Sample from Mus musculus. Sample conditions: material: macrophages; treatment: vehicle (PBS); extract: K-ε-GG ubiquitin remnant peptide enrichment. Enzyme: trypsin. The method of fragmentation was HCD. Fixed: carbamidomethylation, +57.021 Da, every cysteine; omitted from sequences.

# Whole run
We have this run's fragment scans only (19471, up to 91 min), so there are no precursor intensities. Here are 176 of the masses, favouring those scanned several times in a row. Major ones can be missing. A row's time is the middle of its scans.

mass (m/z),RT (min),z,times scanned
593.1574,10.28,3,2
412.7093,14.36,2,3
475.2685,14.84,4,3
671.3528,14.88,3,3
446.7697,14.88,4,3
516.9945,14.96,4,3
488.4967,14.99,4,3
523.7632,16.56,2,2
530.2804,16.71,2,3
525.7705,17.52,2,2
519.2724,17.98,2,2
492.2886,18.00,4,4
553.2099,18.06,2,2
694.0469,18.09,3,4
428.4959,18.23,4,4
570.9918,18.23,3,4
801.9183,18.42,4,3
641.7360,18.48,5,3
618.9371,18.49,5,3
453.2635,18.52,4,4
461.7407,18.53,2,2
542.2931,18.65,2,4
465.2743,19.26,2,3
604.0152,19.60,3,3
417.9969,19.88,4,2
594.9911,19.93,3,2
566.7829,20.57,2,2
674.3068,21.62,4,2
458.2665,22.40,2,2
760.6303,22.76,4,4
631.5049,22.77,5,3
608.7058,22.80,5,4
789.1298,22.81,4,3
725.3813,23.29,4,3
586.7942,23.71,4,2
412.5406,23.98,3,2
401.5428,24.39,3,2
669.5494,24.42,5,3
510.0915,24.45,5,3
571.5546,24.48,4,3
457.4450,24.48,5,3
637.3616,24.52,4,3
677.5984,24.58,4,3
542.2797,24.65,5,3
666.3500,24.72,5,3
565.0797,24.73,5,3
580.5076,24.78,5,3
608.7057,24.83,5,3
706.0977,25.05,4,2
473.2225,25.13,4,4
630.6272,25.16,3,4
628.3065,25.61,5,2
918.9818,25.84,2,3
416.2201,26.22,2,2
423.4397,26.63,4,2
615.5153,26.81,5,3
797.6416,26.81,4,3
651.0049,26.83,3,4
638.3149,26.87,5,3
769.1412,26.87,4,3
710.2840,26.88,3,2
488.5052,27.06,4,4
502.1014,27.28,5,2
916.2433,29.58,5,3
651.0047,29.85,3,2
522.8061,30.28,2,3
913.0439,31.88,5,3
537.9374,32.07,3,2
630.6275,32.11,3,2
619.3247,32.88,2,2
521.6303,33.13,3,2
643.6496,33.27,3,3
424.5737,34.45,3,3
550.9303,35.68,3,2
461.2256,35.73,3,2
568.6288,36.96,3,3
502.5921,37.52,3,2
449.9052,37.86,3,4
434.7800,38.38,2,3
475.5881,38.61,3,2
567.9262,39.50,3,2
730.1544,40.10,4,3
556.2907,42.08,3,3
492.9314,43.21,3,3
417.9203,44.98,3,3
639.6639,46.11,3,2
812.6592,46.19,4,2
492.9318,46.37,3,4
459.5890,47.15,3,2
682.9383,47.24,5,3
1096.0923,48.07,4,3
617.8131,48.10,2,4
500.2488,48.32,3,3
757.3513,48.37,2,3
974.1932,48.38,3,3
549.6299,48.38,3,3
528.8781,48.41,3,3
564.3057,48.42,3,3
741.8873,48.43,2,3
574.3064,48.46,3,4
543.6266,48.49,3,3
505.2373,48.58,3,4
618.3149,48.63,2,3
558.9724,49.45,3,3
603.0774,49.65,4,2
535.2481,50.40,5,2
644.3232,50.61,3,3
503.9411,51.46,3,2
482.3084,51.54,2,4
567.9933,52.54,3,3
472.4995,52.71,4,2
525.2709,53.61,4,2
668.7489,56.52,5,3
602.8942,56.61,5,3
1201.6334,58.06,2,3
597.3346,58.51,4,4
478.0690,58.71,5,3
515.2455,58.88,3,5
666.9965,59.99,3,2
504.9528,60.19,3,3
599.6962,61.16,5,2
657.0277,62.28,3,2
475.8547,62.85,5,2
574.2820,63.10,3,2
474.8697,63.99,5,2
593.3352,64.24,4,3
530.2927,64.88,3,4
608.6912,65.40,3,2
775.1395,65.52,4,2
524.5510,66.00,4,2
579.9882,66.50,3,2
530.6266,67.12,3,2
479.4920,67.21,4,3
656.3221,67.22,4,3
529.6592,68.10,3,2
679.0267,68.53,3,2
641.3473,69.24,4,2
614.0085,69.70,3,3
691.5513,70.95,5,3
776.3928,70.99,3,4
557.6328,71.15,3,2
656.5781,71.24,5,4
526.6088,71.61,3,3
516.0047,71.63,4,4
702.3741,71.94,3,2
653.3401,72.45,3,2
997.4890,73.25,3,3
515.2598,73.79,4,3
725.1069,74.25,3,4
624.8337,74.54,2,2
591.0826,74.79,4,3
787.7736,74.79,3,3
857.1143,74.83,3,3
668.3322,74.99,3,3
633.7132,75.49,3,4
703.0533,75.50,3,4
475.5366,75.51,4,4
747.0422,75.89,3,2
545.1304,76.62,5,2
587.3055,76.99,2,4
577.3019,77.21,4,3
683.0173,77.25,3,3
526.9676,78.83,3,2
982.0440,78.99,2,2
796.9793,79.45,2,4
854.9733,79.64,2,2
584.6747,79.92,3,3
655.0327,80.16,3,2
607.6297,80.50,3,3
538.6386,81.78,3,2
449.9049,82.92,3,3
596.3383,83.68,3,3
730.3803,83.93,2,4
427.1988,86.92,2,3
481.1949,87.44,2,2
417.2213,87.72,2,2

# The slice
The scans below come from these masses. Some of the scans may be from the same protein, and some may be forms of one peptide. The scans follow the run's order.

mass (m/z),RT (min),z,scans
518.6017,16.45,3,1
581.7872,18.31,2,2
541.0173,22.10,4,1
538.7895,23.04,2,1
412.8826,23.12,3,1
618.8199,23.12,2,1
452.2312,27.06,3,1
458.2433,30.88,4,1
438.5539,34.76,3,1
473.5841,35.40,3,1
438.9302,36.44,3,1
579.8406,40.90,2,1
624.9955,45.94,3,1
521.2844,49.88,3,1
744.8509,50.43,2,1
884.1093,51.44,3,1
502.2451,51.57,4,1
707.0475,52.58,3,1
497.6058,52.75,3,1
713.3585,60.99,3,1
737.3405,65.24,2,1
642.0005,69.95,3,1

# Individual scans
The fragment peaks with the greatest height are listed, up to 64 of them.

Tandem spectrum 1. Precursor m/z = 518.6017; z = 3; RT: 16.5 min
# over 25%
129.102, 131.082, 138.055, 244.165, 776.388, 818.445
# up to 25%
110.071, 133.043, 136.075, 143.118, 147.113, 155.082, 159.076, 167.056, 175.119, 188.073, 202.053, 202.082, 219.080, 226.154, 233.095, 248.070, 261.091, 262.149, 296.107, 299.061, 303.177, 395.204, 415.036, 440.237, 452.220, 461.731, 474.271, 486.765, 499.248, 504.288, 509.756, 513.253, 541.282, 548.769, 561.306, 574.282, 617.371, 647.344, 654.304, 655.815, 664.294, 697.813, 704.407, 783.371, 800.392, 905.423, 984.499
Best match: KEHSTAEK(gg)AVDPK
How sure: almost certain, 98%
Protein: Serine/threonine-protein kinase RIO3 (Riok3, Q9DBU3)
Peaks accounted for: y2 at 244.165 | y1-H2O at 129.102 | y1 at 147.113 | y2-H2O at 226.154 | immonium H at 110.071 | b8^2+ at 513.253 | b9^2+ at 548.769 | b3 at 395.204 | b11^2+ at 655.815

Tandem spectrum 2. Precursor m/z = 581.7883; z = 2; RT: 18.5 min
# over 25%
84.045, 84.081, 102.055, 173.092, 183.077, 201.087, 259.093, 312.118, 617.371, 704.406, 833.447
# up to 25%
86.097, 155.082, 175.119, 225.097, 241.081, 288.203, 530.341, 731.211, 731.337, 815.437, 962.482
Best match: EAEESSK(gg)IR
How sure: almost certain, 99%
Protein: Signal recognition particle receptor subunit alpha (Srpra, Q9DBG7)
Peaks accounted for: a1 at 102.055 | y5 at 704.406 | y6 at 833.447 | y4 at 617.371 | b2-H2O at 183.077 | a2 at 173.092 | b2 at 201.087 | immonium E-H2O at 84.045 | internal EE at 259.093 | b3-H2O at 312.118 | y1 at 175.119 | internal EE-H2O at 241.081 | y7 at 962.482 | y2 at 288.203 | y3 at 530.341 | y6-H2O at 815.437 | immonium L/I at 86.097

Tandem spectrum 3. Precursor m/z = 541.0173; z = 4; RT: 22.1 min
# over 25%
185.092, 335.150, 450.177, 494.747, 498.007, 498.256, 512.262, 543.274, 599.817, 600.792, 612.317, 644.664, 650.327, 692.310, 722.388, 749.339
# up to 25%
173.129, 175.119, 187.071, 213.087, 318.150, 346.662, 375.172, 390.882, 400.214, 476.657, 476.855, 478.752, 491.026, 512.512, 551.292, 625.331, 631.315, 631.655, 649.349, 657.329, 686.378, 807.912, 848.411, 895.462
Best match: DPPHRPHPHELVGK(gg)DCR
How sure: almost certain, 99%
Protein: Transcription factor p65 (Rela, Q04207)
Peaks accounted for: y2 at 335.150 | y5 at 749.339 | a2 at 185.092 | y15^3+ at 650.327 | y16^4+ at 512.262 | y3 at 450.177 | b10^2+ at 600.792 | y4 at 692.310 | internal PPHRPH at 722.388 | y4^2+ at 346.662 | internal PHRPH at 625.331 | b11^2+ at 657.329 | y5^2+ at 375.172 | y6 at 848.411 | y16^4+ isotope at 512.512 | y1 at 175.119 | b2 at 213.087

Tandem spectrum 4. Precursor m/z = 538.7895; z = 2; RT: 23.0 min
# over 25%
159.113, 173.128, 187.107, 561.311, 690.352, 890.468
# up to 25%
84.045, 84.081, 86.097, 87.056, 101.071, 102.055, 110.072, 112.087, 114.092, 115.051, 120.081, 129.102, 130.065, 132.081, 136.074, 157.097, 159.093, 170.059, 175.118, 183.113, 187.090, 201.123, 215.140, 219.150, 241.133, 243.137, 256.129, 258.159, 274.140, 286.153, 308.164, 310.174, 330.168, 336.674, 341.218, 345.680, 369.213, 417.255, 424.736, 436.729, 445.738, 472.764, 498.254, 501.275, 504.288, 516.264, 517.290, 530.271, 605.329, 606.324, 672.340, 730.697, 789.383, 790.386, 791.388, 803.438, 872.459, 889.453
Best match: SVSLEGSK(gg)R
How sure: almost certain, 99%
Protein: Holliday junction recognition protein (Hjurp, Q6PG16)
Peaks accounted for: a2 at 159.113 | y7 at 890.468 | y5 at 690.352 | y4 at 561.311 | b2 at 187.107 | internal SL-CO at 173.128 | internal SL at 201.123 | b3-H2O at 256.129 | y6 at 803.438 | b3 at 274.140 | immonium L/I at 86.097 | y1 at 175.118 | y3 at 504.288 | y5-H2O^2+ at 336.674 | y5-H2O at 672.340 | y7^2+ at 445.738 | b4-H2O at 369.213 | internal SLE at 330.168 | b5 at 516.264 | y5^2+ at 345.680 | y7-H2O at 872.459 | internal SL-H2O at 183.113 | immonium E-H2O at 84.045 | immonium E at 102.055 | y2 at 417.255 | parent-NH3^2+ at 530.271 | b5-H2O at 498.254 | y7-H2O^2+ at 436.729 | immonium R-NH3 at 112.087

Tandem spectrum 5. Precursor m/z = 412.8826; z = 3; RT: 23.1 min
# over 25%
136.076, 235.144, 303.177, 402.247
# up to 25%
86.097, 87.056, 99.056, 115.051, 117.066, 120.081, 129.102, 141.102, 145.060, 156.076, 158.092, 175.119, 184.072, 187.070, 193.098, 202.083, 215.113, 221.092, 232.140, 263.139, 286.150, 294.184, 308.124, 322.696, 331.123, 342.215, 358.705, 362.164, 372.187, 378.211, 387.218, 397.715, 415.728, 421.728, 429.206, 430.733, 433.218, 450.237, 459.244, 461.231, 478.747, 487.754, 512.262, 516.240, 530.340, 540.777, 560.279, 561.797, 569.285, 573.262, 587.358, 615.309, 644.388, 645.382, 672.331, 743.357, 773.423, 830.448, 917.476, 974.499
Best match: VYGSGEK(gg)VAGR
How sure: almost certain, 99%
Protein: Thioredoxin-interacting protein (Txnip, Q8BG60)
Peaks accounted for: immonium Y at 136.076 | a2 at 235.144 | y3 at 303.177 | y4 at 402.247 | y2 at 232.140 | y8^2+ at 459.244 | y5 at 644.388 | y9^2+ at 487.754 | y10^2+ at 569.285 | y7 at 830.448 | y7^2+ at 415.728 | y9-H2O^2+ at 478.747 | internal YG at 221.092 | b2 at 263.139 | y1 at 175.119 | y5^2+ at 322.696 | y6 at 773.423 | y9 at 974.499 | y8-H2O^2+ at 450.237 | y6^2+ at 387.218 | internal GE at 187.070 | internal GS at 145.060 | y6-H2O^2+ at 378.211 | internal GSG-H2O at 184.072 | y8 at 917.476 | y10-H2O^2+ at 560.279 | internal GEK(gg) at 429.206 | internal YG-CO at 193.098 | internal EK(gg) at 372.187 | internal GSGE at 331.123 | y2-NH3 at 215.113 | internal YGS at 308.124 | internal GS-CO at 117.066 | internal SGEK(gg) at 516.240 | internal GSG at 202.083 | internal K(gg)V at 342.215 | y1-NH3 at 158.092 | y3-NH3 at 286.150

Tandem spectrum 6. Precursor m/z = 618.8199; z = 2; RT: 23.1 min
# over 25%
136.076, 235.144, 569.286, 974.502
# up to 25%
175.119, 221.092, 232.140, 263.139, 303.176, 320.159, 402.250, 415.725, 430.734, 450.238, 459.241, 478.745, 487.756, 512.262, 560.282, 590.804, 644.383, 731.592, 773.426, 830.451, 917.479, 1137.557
The same neutral mass as scan 5, in a different charge state and at about the same time. Recurring here: scan 5's y6, y7, y7^2+, y8, y8^2+, y9, y9^2+ and y10^2+.
Best match: VYGSGEK(gg)VAGR
How sure: almost certain, 99%
Protein: Thioredoxin-interacting protein (Txnip, Q8BG60)
Peaks accounted for: y9 at 974.502 | a2 at 235.144 | immonium Y at 136.076 | y10^2+ at 569.286 | y7 at 830.451 | y9^2+ at 487.756 | y8 at 917.479 | y3 at 303.176 | b2 at 263.139 | y2 at 232.140 | y4 at 402.250 | y5 at 644.383 | y10 at 1137.557 | y7^2+ at 415.725 | y8^2+ at 459.241 | b3 at 320.159 | y9-H2O^2+ at 478.745 | internal YG at 221.092 | y6 at 773.426 | y8-H2O^2+ at 450.238 | y10-H2O^2+ at 560.282 | y1 at 175.119

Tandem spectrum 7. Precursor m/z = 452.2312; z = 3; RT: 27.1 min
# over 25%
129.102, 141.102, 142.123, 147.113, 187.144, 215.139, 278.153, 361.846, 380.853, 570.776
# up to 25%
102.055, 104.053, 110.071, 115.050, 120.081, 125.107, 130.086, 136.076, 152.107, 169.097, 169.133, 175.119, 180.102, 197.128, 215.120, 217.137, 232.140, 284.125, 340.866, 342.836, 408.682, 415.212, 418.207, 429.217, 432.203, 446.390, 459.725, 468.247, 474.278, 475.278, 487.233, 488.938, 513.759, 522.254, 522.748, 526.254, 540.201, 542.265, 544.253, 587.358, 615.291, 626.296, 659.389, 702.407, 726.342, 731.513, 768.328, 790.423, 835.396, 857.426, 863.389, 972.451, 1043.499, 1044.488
Best match: LTPADK(gg)AEHMK
How sure: almost certain, 99%
Protein: Lipid droplet-regulating VLDL assembly factor AUP1 (Aup1, P70295)
Peaks accounted for: y9^2+ at 570.776 | a2 at 187.144 | b2 at 215.139 | y9^3+ at 380.853 | y1-H2O at 129.102 | y1 at 147.113 | internal PA-CO at 141.102 | y2 at 278.153 | immonium H at 110.071 | internal PA at 169.097 | y7 at 972.451 | y3 at 415.212 | y8^2+ at 522.254 | y8 at 1043.499 | immonium E at 102.055 | y1-NH3 at 130.086 | y5 at 615.291 | internal PAD at 284.125 | b2-H2O at 197.128 | y6^2+ at 429.217 | y6 at 857.426 | y4 at 544.253 | internal PADK(gg)AE at 726.342 | immonium M at 104.053

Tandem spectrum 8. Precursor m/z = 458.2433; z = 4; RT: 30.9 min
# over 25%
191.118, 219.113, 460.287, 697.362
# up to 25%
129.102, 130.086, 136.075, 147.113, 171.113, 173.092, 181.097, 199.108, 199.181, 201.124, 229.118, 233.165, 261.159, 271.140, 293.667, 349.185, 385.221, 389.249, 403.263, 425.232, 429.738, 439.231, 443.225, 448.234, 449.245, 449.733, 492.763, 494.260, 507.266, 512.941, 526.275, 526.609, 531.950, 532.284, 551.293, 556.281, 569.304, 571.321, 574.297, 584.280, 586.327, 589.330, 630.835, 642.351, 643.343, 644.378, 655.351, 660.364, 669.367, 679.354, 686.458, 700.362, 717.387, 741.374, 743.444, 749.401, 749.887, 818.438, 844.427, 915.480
Best match: AFLDRPSQPTQEAK(gg)K
How sure: almost certain, 99%
Protein: Thioredoxin-interacting protein (Txnip, Q8BG60)
Peaks accounted for: a2 at 191.118 | b2 at 219.113 | y3 at 460.287 | y4 at 589.330 | y5-NH3 at 700.362 | y5 at 717.387 | parent^2+ at 915.480 | y2 at 389.249 | internal PT-CO at 171.113 | y6 at 818.438 | internal LD at 229.118 | internal FLDR at 532.284 | internal FL-CO at 233.165 | internal PT at 199.108 | y12^2+ at 749.887 | internal LD-CO at 201.124 | y1-H2O at 129.102 | y1 at 147.113 | y7-H2O^2+ at 449.245 | y4-H2O at 571.321 | internal EAK(gg) at 443.225 | internal PT-H2O at 181.097 | y12-NH3^2+ at 741.374 | internal LDR at 385.221 | y1-NH3 at 130.086 | internal FL at 261.159

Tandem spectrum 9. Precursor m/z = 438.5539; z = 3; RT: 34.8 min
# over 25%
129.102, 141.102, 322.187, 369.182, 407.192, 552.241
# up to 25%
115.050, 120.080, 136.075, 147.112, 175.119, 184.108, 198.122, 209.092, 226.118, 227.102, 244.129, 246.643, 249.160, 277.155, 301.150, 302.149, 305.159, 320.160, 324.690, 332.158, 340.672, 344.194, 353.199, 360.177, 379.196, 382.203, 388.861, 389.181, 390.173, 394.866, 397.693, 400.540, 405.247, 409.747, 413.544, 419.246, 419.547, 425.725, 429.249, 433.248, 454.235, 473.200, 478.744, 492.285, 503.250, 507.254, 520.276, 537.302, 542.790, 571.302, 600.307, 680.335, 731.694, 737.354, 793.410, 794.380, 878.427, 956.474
Best match: DKYIK(gg)DDFR
How sure: almost certain, 99%
Protein: Serine/threonine-protein kinase RIO3 (Riok3, Q9DBU3)
Peaks accounted for: y2 at 322.187 | y4 at 552.241 | b3 at 407.192 | b2-H2O at 226.118 | immonium Y at 136.075 | b2 at 244.129 | b4 at 520.276 | internal YI-CO at 249.160 | y5^2+ at 397.693 | b3-H2O at 389.181 | y1 at 175.119 | y5 at 794.380 | immonium F at 120.080 | a4 at 492.285 | a3 at 379.196 | internal YI at 277.155 | internal KYI at 405.247 | b2-NH3 at 227.102 | b4-NH3 at 503.250 | y6^2+ at 454.235 | y2-NH3 at 305.159 | internal K(gg)DD at 473.200

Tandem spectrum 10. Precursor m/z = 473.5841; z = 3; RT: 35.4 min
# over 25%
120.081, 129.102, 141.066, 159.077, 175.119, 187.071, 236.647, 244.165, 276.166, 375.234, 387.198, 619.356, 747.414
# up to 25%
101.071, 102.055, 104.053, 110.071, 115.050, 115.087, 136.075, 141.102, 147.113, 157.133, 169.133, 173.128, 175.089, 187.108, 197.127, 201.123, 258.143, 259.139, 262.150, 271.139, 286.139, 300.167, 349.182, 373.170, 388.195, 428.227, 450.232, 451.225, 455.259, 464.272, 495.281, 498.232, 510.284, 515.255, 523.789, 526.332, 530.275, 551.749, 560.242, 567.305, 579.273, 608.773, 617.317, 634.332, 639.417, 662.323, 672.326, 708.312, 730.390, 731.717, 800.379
Best match: ADVSGK(gg)QFPVTR
How sure: almost certain, 99%
Protein: Translocon-associated protein subunit delta (Ssr4, Q62186)
Peaks accounted for: immonium F at 120.081 | y5 at 619.356 | y4^2+ at 236.647 | b2 at 187.071 | y6 at 747.414 | y1 at 175.119 | y3 at 375.234 | internal SGK(gg) at 387.198 | a2 at 159.077 | y2 at 276.166 | internal VS at 187.108 | internal SGK(gg)Q at 515.255 | internal VT-CO at 173.128 | b3 at 286.139 | y9^2+ at 567.305 | y4-NH3 at 455.259 | internal PV-CO at 169.133 | immonium Q at 101.071 | internal GK(gg)Q at 428.227 | internal GK(gg) at 300.167 | y6-NH3 at 730.390 | y7^2+ at 495.281 | y8^2+ at 523.789 | b4 at 373.170 | y2-NH3 at 259.139 | b6 at 672.326 | internal VT at 201.123 | a3 at 258.143 | internal PV at 197.127

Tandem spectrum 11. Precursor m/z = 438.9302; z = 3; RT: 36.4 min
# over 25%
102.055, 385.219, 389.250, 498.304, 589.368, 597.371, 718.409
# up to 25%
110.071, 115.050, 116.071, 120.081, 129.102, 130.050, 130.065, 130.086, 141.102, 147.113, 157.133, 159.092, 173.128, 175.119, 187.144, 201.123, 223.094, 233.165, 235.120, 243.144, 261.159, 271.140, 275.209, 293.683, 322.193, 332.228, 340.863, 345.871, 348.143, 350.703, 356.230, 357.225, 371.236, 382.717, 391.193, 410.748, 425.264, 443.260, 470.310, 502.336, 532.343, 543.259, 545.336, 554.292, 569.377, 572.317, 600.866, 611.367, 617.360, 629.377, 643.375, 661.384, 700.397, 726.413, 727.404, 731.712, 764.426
Best match: RVELVESLK(gg)K
How sure: almost certain, 99%
Protein: Lipid droplet-regulating VLDL assembly factor AUP1 (Aup1, P70295)
Peaks accounted for: b4 at 498.304 | b5 at 597.371 | b3 at 385.219 | y4 at 589.368 | immonium E at 102.055 | y2 at 389.250 | y5 at 718.409 | b2-NH3^2+ at 120.081 | y1-H2O at 129.102 | y5-H2O at 700.397 | a4 at 470.310 | a5 at 569.377 | b6 at 726.413 | y3 at 502.336 | internal SLK(gg) at 443.260 | y1 at 147.113 | internal SL at 201.123 | y5-H2O^2+ at 350.703 | y1-NH3 at 130.086 | internal SL-CO at 173.128 | internal LK(gg) at 356.230 | a3 at 357.225

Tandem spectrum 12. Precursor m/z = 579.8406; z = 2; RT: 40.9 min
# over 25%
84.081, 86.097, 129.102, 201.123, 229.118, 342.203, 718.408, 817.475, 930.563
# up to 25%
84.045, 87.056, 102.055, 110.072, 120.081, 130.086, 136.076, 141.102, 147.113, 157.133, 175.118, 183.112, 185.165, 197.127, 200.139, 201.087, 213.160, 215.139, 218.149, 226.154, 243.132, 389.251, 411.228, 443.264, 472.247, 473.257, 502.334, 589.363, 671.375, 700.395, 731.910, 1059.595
Relative to scan 11, this peptide measures about 156.10 Da lighter. Shared peaks include that scan's y1, y2, y3, y4 and y5. Shifted by that mass: that scan's b3 to 229.118 (b2 here), b4 to 342.203 (b3 here).
Best match: VELVESLK(gg)K
How sure: almost certain, 99%
Protein: Lipid droplet-regulating VLDL assembly factor AUP1 (Aup1, P70295)
Peaks accounted for: b2 at 229.118 | immonium K-NH3 at 84.081 | y5 at 718.408 | a2 at 201.123 | immonium L/I at 86.097 | y7 at 930.563 | y1-H2O at 129.102 | y6 at 817.475 | b3 at 342.203 | y2 at 389.251 | internal LV-CO at 185.165 | y4 at 589.363 | internal EL-CO at 215.139 | immonium E-H2O at 84.045 | immonium E at 102.055 | y8 at 1059.595 | y1 at 147.113 | internal LV at 213.160 | y5-H2O at 700.395 | y3 at 502.334 | internal SLK(gg) at 443.264 | y1-NH3 at 130.086 | internal EL at 243.132

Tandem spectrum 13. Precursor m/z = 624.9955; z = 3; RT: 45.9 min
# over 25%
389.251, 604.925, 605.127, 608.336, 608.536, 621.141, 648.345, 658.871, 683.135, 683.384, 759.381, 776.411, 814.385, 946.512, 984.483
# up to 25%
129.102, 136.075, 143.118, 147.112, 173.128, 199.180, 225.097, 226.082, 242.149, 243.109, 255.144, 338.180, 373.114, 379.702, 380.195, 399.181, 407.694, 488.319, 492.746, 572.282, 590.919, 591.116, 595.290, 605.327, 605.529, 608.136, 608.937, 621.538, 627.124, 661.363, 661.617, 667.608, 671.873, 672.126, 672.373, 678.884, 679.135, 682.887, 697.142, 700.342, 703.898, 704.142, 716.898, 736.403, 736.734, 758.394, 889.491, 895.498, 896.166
Best match: SIHSFQNLGIQCVK(gg)K
How sure: almost certain, 98%
Protein: Transcription factor p65 (Rela, Q04207)
Peaks accounted for: y7 at 946.512 | b9 at 984.483 | b7 at 814.385 | y2 at 389.251 | y5 at 776.411 | y5-NH3 at 759.381 | y4 at 648.345 | b7-NH3^2+ at 399.181 | y3 at 488.319 | b6 at 700.342 | y6 at 889.491 | y1-H2O at 129.102 | a2 at 173.128 | b3 at 338.180 | b7^2+ at 407.694 | y1 at 147.112 | b9^2+ at 492.746 | b5 at 572.282 | y5-NH3^2+ at 380.195

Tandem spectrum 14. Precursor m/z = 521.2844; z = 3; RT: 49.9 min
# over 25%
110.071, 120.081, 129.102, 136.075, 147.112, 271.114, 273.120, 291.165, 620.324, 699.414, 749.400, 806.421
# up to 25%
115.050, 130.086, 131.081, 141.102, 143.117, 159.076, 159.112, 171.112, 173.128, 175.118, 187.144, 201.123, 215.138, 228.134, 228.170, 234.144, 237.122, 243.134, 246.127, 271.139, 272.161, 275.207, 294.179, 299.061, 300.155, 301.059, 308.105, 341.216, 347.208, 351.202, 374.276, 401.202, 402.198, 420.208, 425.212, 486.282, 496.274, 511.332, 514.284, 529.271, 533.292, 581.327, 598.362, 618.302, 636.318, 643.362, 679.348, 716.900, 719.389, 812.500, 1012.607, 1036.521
Best match: TGLELK(gg)SVSLEGSK
How sure: almost certain, 99%
Protein: Holliday junction recognition protein (Hjurp, Q6PG16)
Peaks accounted for: y1-H2O at 129.102 | y6 at 620.324 | y8 at 806.421 | y1 at 147.112 | y3 at 291.165 | b2 at 159.076 | y4 at 420.208 | y1-NH3 at 130.086 | y5 at 533.292 | y7 at 719.389 | b4 at 401.202 | y4-H2O at 402.198 | b3 at 272.161 | b5-H2O at 496.274 | a2 at 131.081 | y10^2+ at 581.327 | internal GLE at 300.155 | b5 at 514.284 | y2 at 234.144

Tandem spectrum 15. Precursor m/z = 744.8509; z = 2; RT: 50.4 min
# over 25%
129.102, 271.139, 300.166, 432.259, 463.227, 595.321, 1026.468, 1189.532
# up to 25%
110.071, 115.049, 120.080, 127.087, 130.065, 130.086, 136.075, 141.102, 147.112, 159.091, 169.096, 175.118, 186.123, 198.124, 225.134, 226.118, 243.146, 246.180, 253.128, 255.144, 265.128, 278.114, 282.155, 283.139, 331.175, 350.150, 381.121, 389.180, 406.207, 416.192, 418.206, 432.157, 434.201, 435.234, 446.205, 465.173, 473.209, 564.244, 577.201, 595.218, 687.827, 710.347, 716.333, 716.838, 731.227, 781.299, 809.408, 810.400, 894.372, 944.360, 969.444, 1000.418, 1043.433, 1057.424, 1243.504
Best match: GK(gg)YGCVDYWVK
How sure: almost certain, 99%
Protein: Thioredoxin-interacting protein (Txnip, Q8BG60)
Peaks accounted for: y9 at 1189.532 | y8 at 1026.468 | b2 at 300.166 | y4 at 595.321 | b3 at 463.227 | y3 at 432.259 | y1-H2O at 129.102 | y2 at 246.180 | y1 at 147.112 | y5 at 710.347 | y1-NH3 at 130.086 | immonium Y at 136.075 | immonium W at 159.091 | b2-NH3 at 283.139 | y7 at 969.444 | internal K(gg)Y at 406.207 | b2-H2O at 282.155 | internal DYW at 465.173 | y6 at 809.408 | a3 at 435.234 | internal YW at 350.150 | b8 at 1057.424 | internal VDYW at 564.244 | y10^2+ isotope at 716.838 | b9 at 1243.504 | y10^2+ at 716.333 | internal YGC at 381.121 | b7 at 894.372 | b3-NH3 at 446.205

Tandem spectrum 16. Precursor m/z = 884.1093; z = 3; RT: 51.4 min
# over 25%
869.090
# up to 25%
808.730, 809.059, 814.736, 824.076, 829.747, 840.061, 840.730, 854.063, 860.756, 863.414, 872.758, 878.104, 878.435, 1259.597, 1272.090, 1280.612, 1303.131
Best match: unknown

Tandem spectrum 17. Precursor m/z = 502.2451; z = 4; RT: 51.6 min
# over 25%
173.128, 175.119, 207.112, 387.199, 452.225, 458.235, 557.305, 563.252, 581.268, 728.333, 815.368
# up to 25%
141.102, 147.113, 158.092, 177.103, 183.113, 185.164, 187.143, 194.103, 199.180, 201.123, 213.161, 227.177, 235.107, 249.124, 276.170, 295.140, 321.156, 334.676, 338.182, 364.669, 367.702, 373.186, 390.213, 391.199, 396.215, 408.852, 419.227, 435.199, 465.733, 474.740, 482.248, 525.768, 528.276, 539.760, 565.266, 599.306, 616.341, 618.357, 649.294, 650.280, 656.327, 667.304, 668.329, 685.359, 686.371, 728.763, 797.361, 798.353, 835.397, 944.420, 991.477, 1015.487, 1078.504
Best match: KFN(deam)GDSK(gg)VSISFENYR
How sure: highly likely, 90%
Protein: Serine/threonine-protein kinase RIO3 (Riok3, Q9DBU3)
Peaks accounted for: y4 at 581.268 | y3 at 452.225 | y5 at 728.333 | y1 at 175.119 | y6 at 815.368 | internal SF-CO at 207.112 | internal SI-CO at 173.128 | b5 at 563.252 | y2 at 338.182 | internal SI at 201.123 | y3-NH3 at 435.199 | b9^2+ at 539.760 | b6 at 650.280 | b2 at 276.170 | internal SF at 235.107 | b3 at 391.199 | y6-NH3 at 798.353 | y1-NH3 at 158.092 | b3-H2O at 373.186 | y2-NH3 at 321.156 | b8 at 991.477 | b9 at 1078.504 | y6-H2O at 797.361 | y8 at 1015.487 | internal SI-H2O at 183.113 | y5^2+ at 364.669

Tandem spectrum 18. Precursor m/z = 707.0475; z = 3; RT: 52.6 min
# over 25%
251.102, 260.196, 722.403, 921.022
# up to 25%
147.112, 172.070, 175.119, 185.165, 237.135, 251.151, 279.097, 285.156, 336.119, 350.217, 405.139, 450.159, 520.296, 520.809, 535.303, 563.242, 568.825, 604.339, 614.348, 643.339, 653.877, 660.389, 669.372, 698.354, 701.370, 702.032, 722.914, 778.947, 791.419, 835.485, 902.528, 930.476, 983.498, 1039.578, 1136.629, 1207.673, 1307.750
Best match: DYGNLLHVAPHK(gg)TGLELK
How sure: almost certain, 99%
Protein: Holliday junction recognition protein (Hjurp, Q6PG16)
Peaks accounted for: a2 at 251.102 | y12^2+ at 722.403 | y16^2+ at 921.022 | y2 at 260.196 | y9 at 1136.629 | y10 at 1207.673 | b2 at 279.097 | y13^2+ at 778.947 | y6 at 660.389 | y1 at 147.112 | y9^2+ at 568.825 | b9 at 983.498 | y11^2+ at 653.877 | b5 at 563.242 | parent-NH3^3+ at 701.370 | y8 at 1039.578 | y16^3+ at 614.348 | y14^2+ at 835.485 | b4 at 450.159 | y7 at 902.528 | internal GNL at 285.156 | b16^2+ at 930.476 | b3 at 336.119 | y10^2+ at 604.339 | y8^2+ at 520.296 | internal LH at 251.151 | internal LHV at 350.217 | internal HV at 237.135 | internal GN at 172.070

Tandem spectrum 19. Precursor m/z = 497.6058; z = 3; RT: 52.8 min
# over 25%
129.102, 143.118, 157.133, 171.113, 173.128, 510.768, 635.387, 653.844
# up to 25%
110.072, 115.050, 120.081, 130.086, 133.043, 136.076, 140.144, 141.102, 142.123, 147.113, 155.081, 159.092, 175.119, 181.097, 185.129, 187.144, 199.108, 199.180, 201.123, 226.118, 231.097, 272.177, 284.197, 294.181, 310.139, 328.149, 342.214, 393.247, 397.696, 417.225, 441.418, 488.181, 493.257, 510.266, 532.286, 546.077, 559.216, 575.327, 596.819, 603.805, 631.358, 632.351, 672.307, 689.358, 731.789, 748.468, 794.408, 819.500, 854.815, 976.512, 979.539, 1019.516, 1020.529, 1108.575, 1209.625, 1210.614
Best match: AIPTECAIK(gg)VFK
How sure: almost certain, 99%
Protein: Serine/threonine-protein kinase RIO3 (Riok3, Q9DBU3)
Peaks accounted for: a2 at 157.133 | y10^2+ at 653.844 | y1-H2O at 129.102 | y4 at 635.387 | immonium F at 120.081 | b2 at 185.129 | y2 at 294.181 | y1 at 147.113 | y7 at 979.539 | internal PTECA at 559.216 | y9 at 1209.625 | y8 at 1108.575 | y3 at 393.247 | internal PTE-H2O at 310.139 | y5 at 748.468 | y1-NH3 at 130.086 | internal PTEC at 488.181 | b6 at 672.307 | y6 at 819.500 | internal PTE at 328.149 | immonium C(cam) at 133.043

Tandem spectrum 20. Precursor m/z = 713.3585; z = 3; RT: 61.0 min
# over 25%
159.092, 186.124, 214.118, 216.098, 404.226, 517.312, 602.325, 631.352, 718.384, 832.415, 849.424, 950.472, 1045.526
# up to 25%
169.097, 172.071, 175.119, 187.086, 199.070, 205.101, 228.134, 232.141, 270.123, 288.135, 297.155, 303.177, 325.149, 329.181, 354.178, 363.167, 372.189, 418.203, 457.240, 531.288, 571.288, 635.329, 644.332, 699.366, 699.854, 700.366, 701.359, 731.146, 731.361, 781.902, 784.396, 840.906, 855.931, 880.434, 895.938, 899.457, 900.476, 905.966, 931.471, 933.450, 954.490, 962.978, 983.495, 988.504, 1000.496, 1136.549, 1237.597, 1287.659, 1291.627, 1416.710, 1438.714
Best match: NVSQFFQK(gg)GGVTEALNER
How sure: almost certain, 99%
Protein: Serine/threonine-protein kinase RIO3 (Riok3, Q9DBU3)
Peaks accounted for: a2 at 186.124 | y7 at 832.415 | y10 at 1045.526 | b2 at 214.118 | y5 at 602.325 | y6 at 731.361 | y1 at 175.119 | y9 at 988.504 | y4 at 531.288 | y11 at 1287.659 | y12-NH3^2+ at 699.854 | y3 at 418.203 | internal SQF at 363.167 | y16^2+ at 962.978 | y13^2+ at 781.902 | y12-H2O^2+ at 699.366 | y8-H2O^2+ at 457.240 | y11^2+ at 644.332 | y11-H2O^2+ at 635.329

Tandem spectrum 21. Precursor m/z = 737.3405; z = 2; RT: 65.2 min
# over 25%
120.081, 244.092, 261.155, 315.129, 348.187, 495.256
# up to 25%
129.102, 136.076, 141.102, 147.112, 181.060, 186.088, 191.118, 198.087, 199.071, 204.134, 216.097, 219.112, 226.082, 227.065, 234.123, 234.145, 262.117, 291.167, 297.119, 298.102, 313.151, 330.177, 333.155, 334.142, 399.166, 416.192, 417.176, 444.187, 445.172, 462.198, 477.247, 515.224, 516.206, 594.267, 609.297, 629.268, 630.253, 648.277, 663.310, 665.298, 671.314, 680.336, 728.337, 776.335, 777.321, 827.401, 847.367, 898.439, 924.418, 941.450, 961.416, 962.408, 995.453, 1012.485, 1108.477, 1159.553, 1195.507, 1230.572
Best match: none found

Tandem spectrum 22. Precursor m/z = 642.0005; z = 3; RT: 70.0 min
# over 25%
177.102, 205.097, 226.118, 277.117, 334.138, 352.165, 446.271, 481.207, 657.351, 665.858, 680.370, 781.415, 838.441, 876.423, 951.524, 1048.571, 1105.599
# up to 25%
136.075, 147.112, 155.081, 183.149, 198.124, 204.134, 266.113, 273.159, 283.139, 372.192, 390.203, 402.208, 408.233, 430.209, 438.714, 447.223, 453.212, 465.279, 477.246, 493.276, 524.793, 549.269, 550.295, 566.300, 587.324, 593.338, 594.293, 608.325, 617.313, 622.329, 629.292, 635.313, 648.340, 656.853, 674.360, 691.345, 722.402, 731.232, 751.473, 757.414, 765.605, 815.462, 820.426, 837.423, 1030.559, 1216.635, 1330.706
Best match: FGFELPQGPLGTSFK(gg)GK
How sure: almost certain, 99%
Protein: Thioredoxin-interacting protein (Txnip, Q8BG60)
Peaks accounted for: y7 at 838.441 | y12^2+ at 665.858 | internal PQ at 226.118 | y10 at 1105.599 | y5 at 680.370 | b2 at 205.097 | b8 at 876.423 | y6 at 781.415 | internal FE at 277.117 | b4 at 481.207 | b3 at 352.165 | internal GFE at 334.138 | y12-NH3^2+ at 657.351 | y8 at 951.524 | a2 at 177.102 | y3 at 446.271 | y9 at 1048.571 | y12-H2O^2+ at 656.853 | b5 at 594.293 | internal PQG at 283.139 | y2 at 204.134 | internal GP at 155.081 | y4 at 593.338 | y12 at 1330.706 | y7-H2O at 820.426 | y9^2+ at 524.793 | internal FEL at 390.203 | a5 at 566.300 | y13^2+ at 722.402 | internal GFEL at 447.223 | y1 at 147.112 | internal PQGPL at 493.276 | y11-NH3 at 1216.635 | internal PQ-CO at 198.124 | internal SFK(gg) at 477.246 | y9-H2O at 1030.559 | internal PQGPLG at 550.295 | y11-H2O^2+ at 608.325 | a4 at 453.212 | b6 at 691.345 | internal FEL-H2O at 372.192

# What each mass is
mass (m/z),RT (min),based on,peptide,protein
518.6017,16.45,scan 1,KEHSTAEK(gg)AVDPK,Riok3
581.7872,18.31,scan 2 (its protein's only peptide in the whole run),EAEESSK(gg)IR,Srpra (rests on one peptide)
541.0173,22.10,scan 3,DPPHRPHPHELVGK(gg)DCR,Rela
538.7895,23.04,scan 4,SVSLEGSK(gg)R,Hjurp
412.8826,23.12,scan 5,VYGSGEK(gg)VAGR,Txnip
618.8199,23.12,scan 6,VYGSGEK(gg)VAGR,Txnip
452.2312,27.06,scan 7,LTPADK(gg)AEHMK,Aup1
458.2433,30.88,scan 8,AFLDRPSQPTQEAK(gg)K,Txnip
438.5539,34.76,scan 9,DKYIK(gg)DDFR,Riok3
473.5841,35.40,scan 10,ADVSGK(gg)QFPVTR,Ssr4
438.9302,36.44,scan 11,RVELVESLK(gg)K,Aup1
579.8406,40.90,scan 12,VELVESLK(gg)K,Aup1
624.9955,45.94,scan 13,SIHSFQNLGIQCVK(gg)K,Rela
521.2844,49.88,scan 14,TGLELK(gg)SVSLEGSK,Hjurp
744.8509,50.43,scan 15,GK(gg)YGCVDYWVK,Txnip
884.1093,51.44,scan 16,no label,-
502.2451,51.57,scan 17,KFN(deam)GDSK(gg)VSISFENYR,Riok3
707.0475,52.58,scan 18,DYGNLLHVAPHK(gg)TGLELK,Hjurp
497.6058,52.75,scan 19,AIPTECAIK(gg)VFK,Riok3
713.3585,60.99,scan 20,NVSQFFQK(gg)GGVTEALNER,Riok3
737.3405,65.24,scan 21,no label,-
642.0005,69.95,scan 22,FGFELPQGPLGTSFK(gg)GK,Txnip

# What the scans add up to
- Scans 1, 9, 17, 19 and 20: 5 peptides of Serine/threonine-protein kinase RIO3 (Riok3, Q9DBU3). These scans cover residues 102-117, 224-236, 282-293, 303-311 and 445-462 of its 519 residues.
- Scans 3 and 13: 2 peptides of Transcription factor p65 (Rela, Q04207). These scans cover residues 80-96 and 109-123 of its 549 residues.
- Scans 4, 14 and 18: 3 peptides of Holliday junction recognition protein (Hjurp, Q6PG16). These scans cover residues 324-350 of its 667 residues.
- Scans 5, 6, 8, 15 and 22: 4 peptides of Thioredoxin-interacting protein (Txnip, Q8BG60). These scans cover residues 20-30 and 102-142 of its 397 residues.
- Scans 7, 11 and 12: 3 peptides of Lipid droplet-regulating VLDL assembly factor AUP1 (Aup1, P70295). These scans cover residues 135-144 and 259-269 of its 410 residues.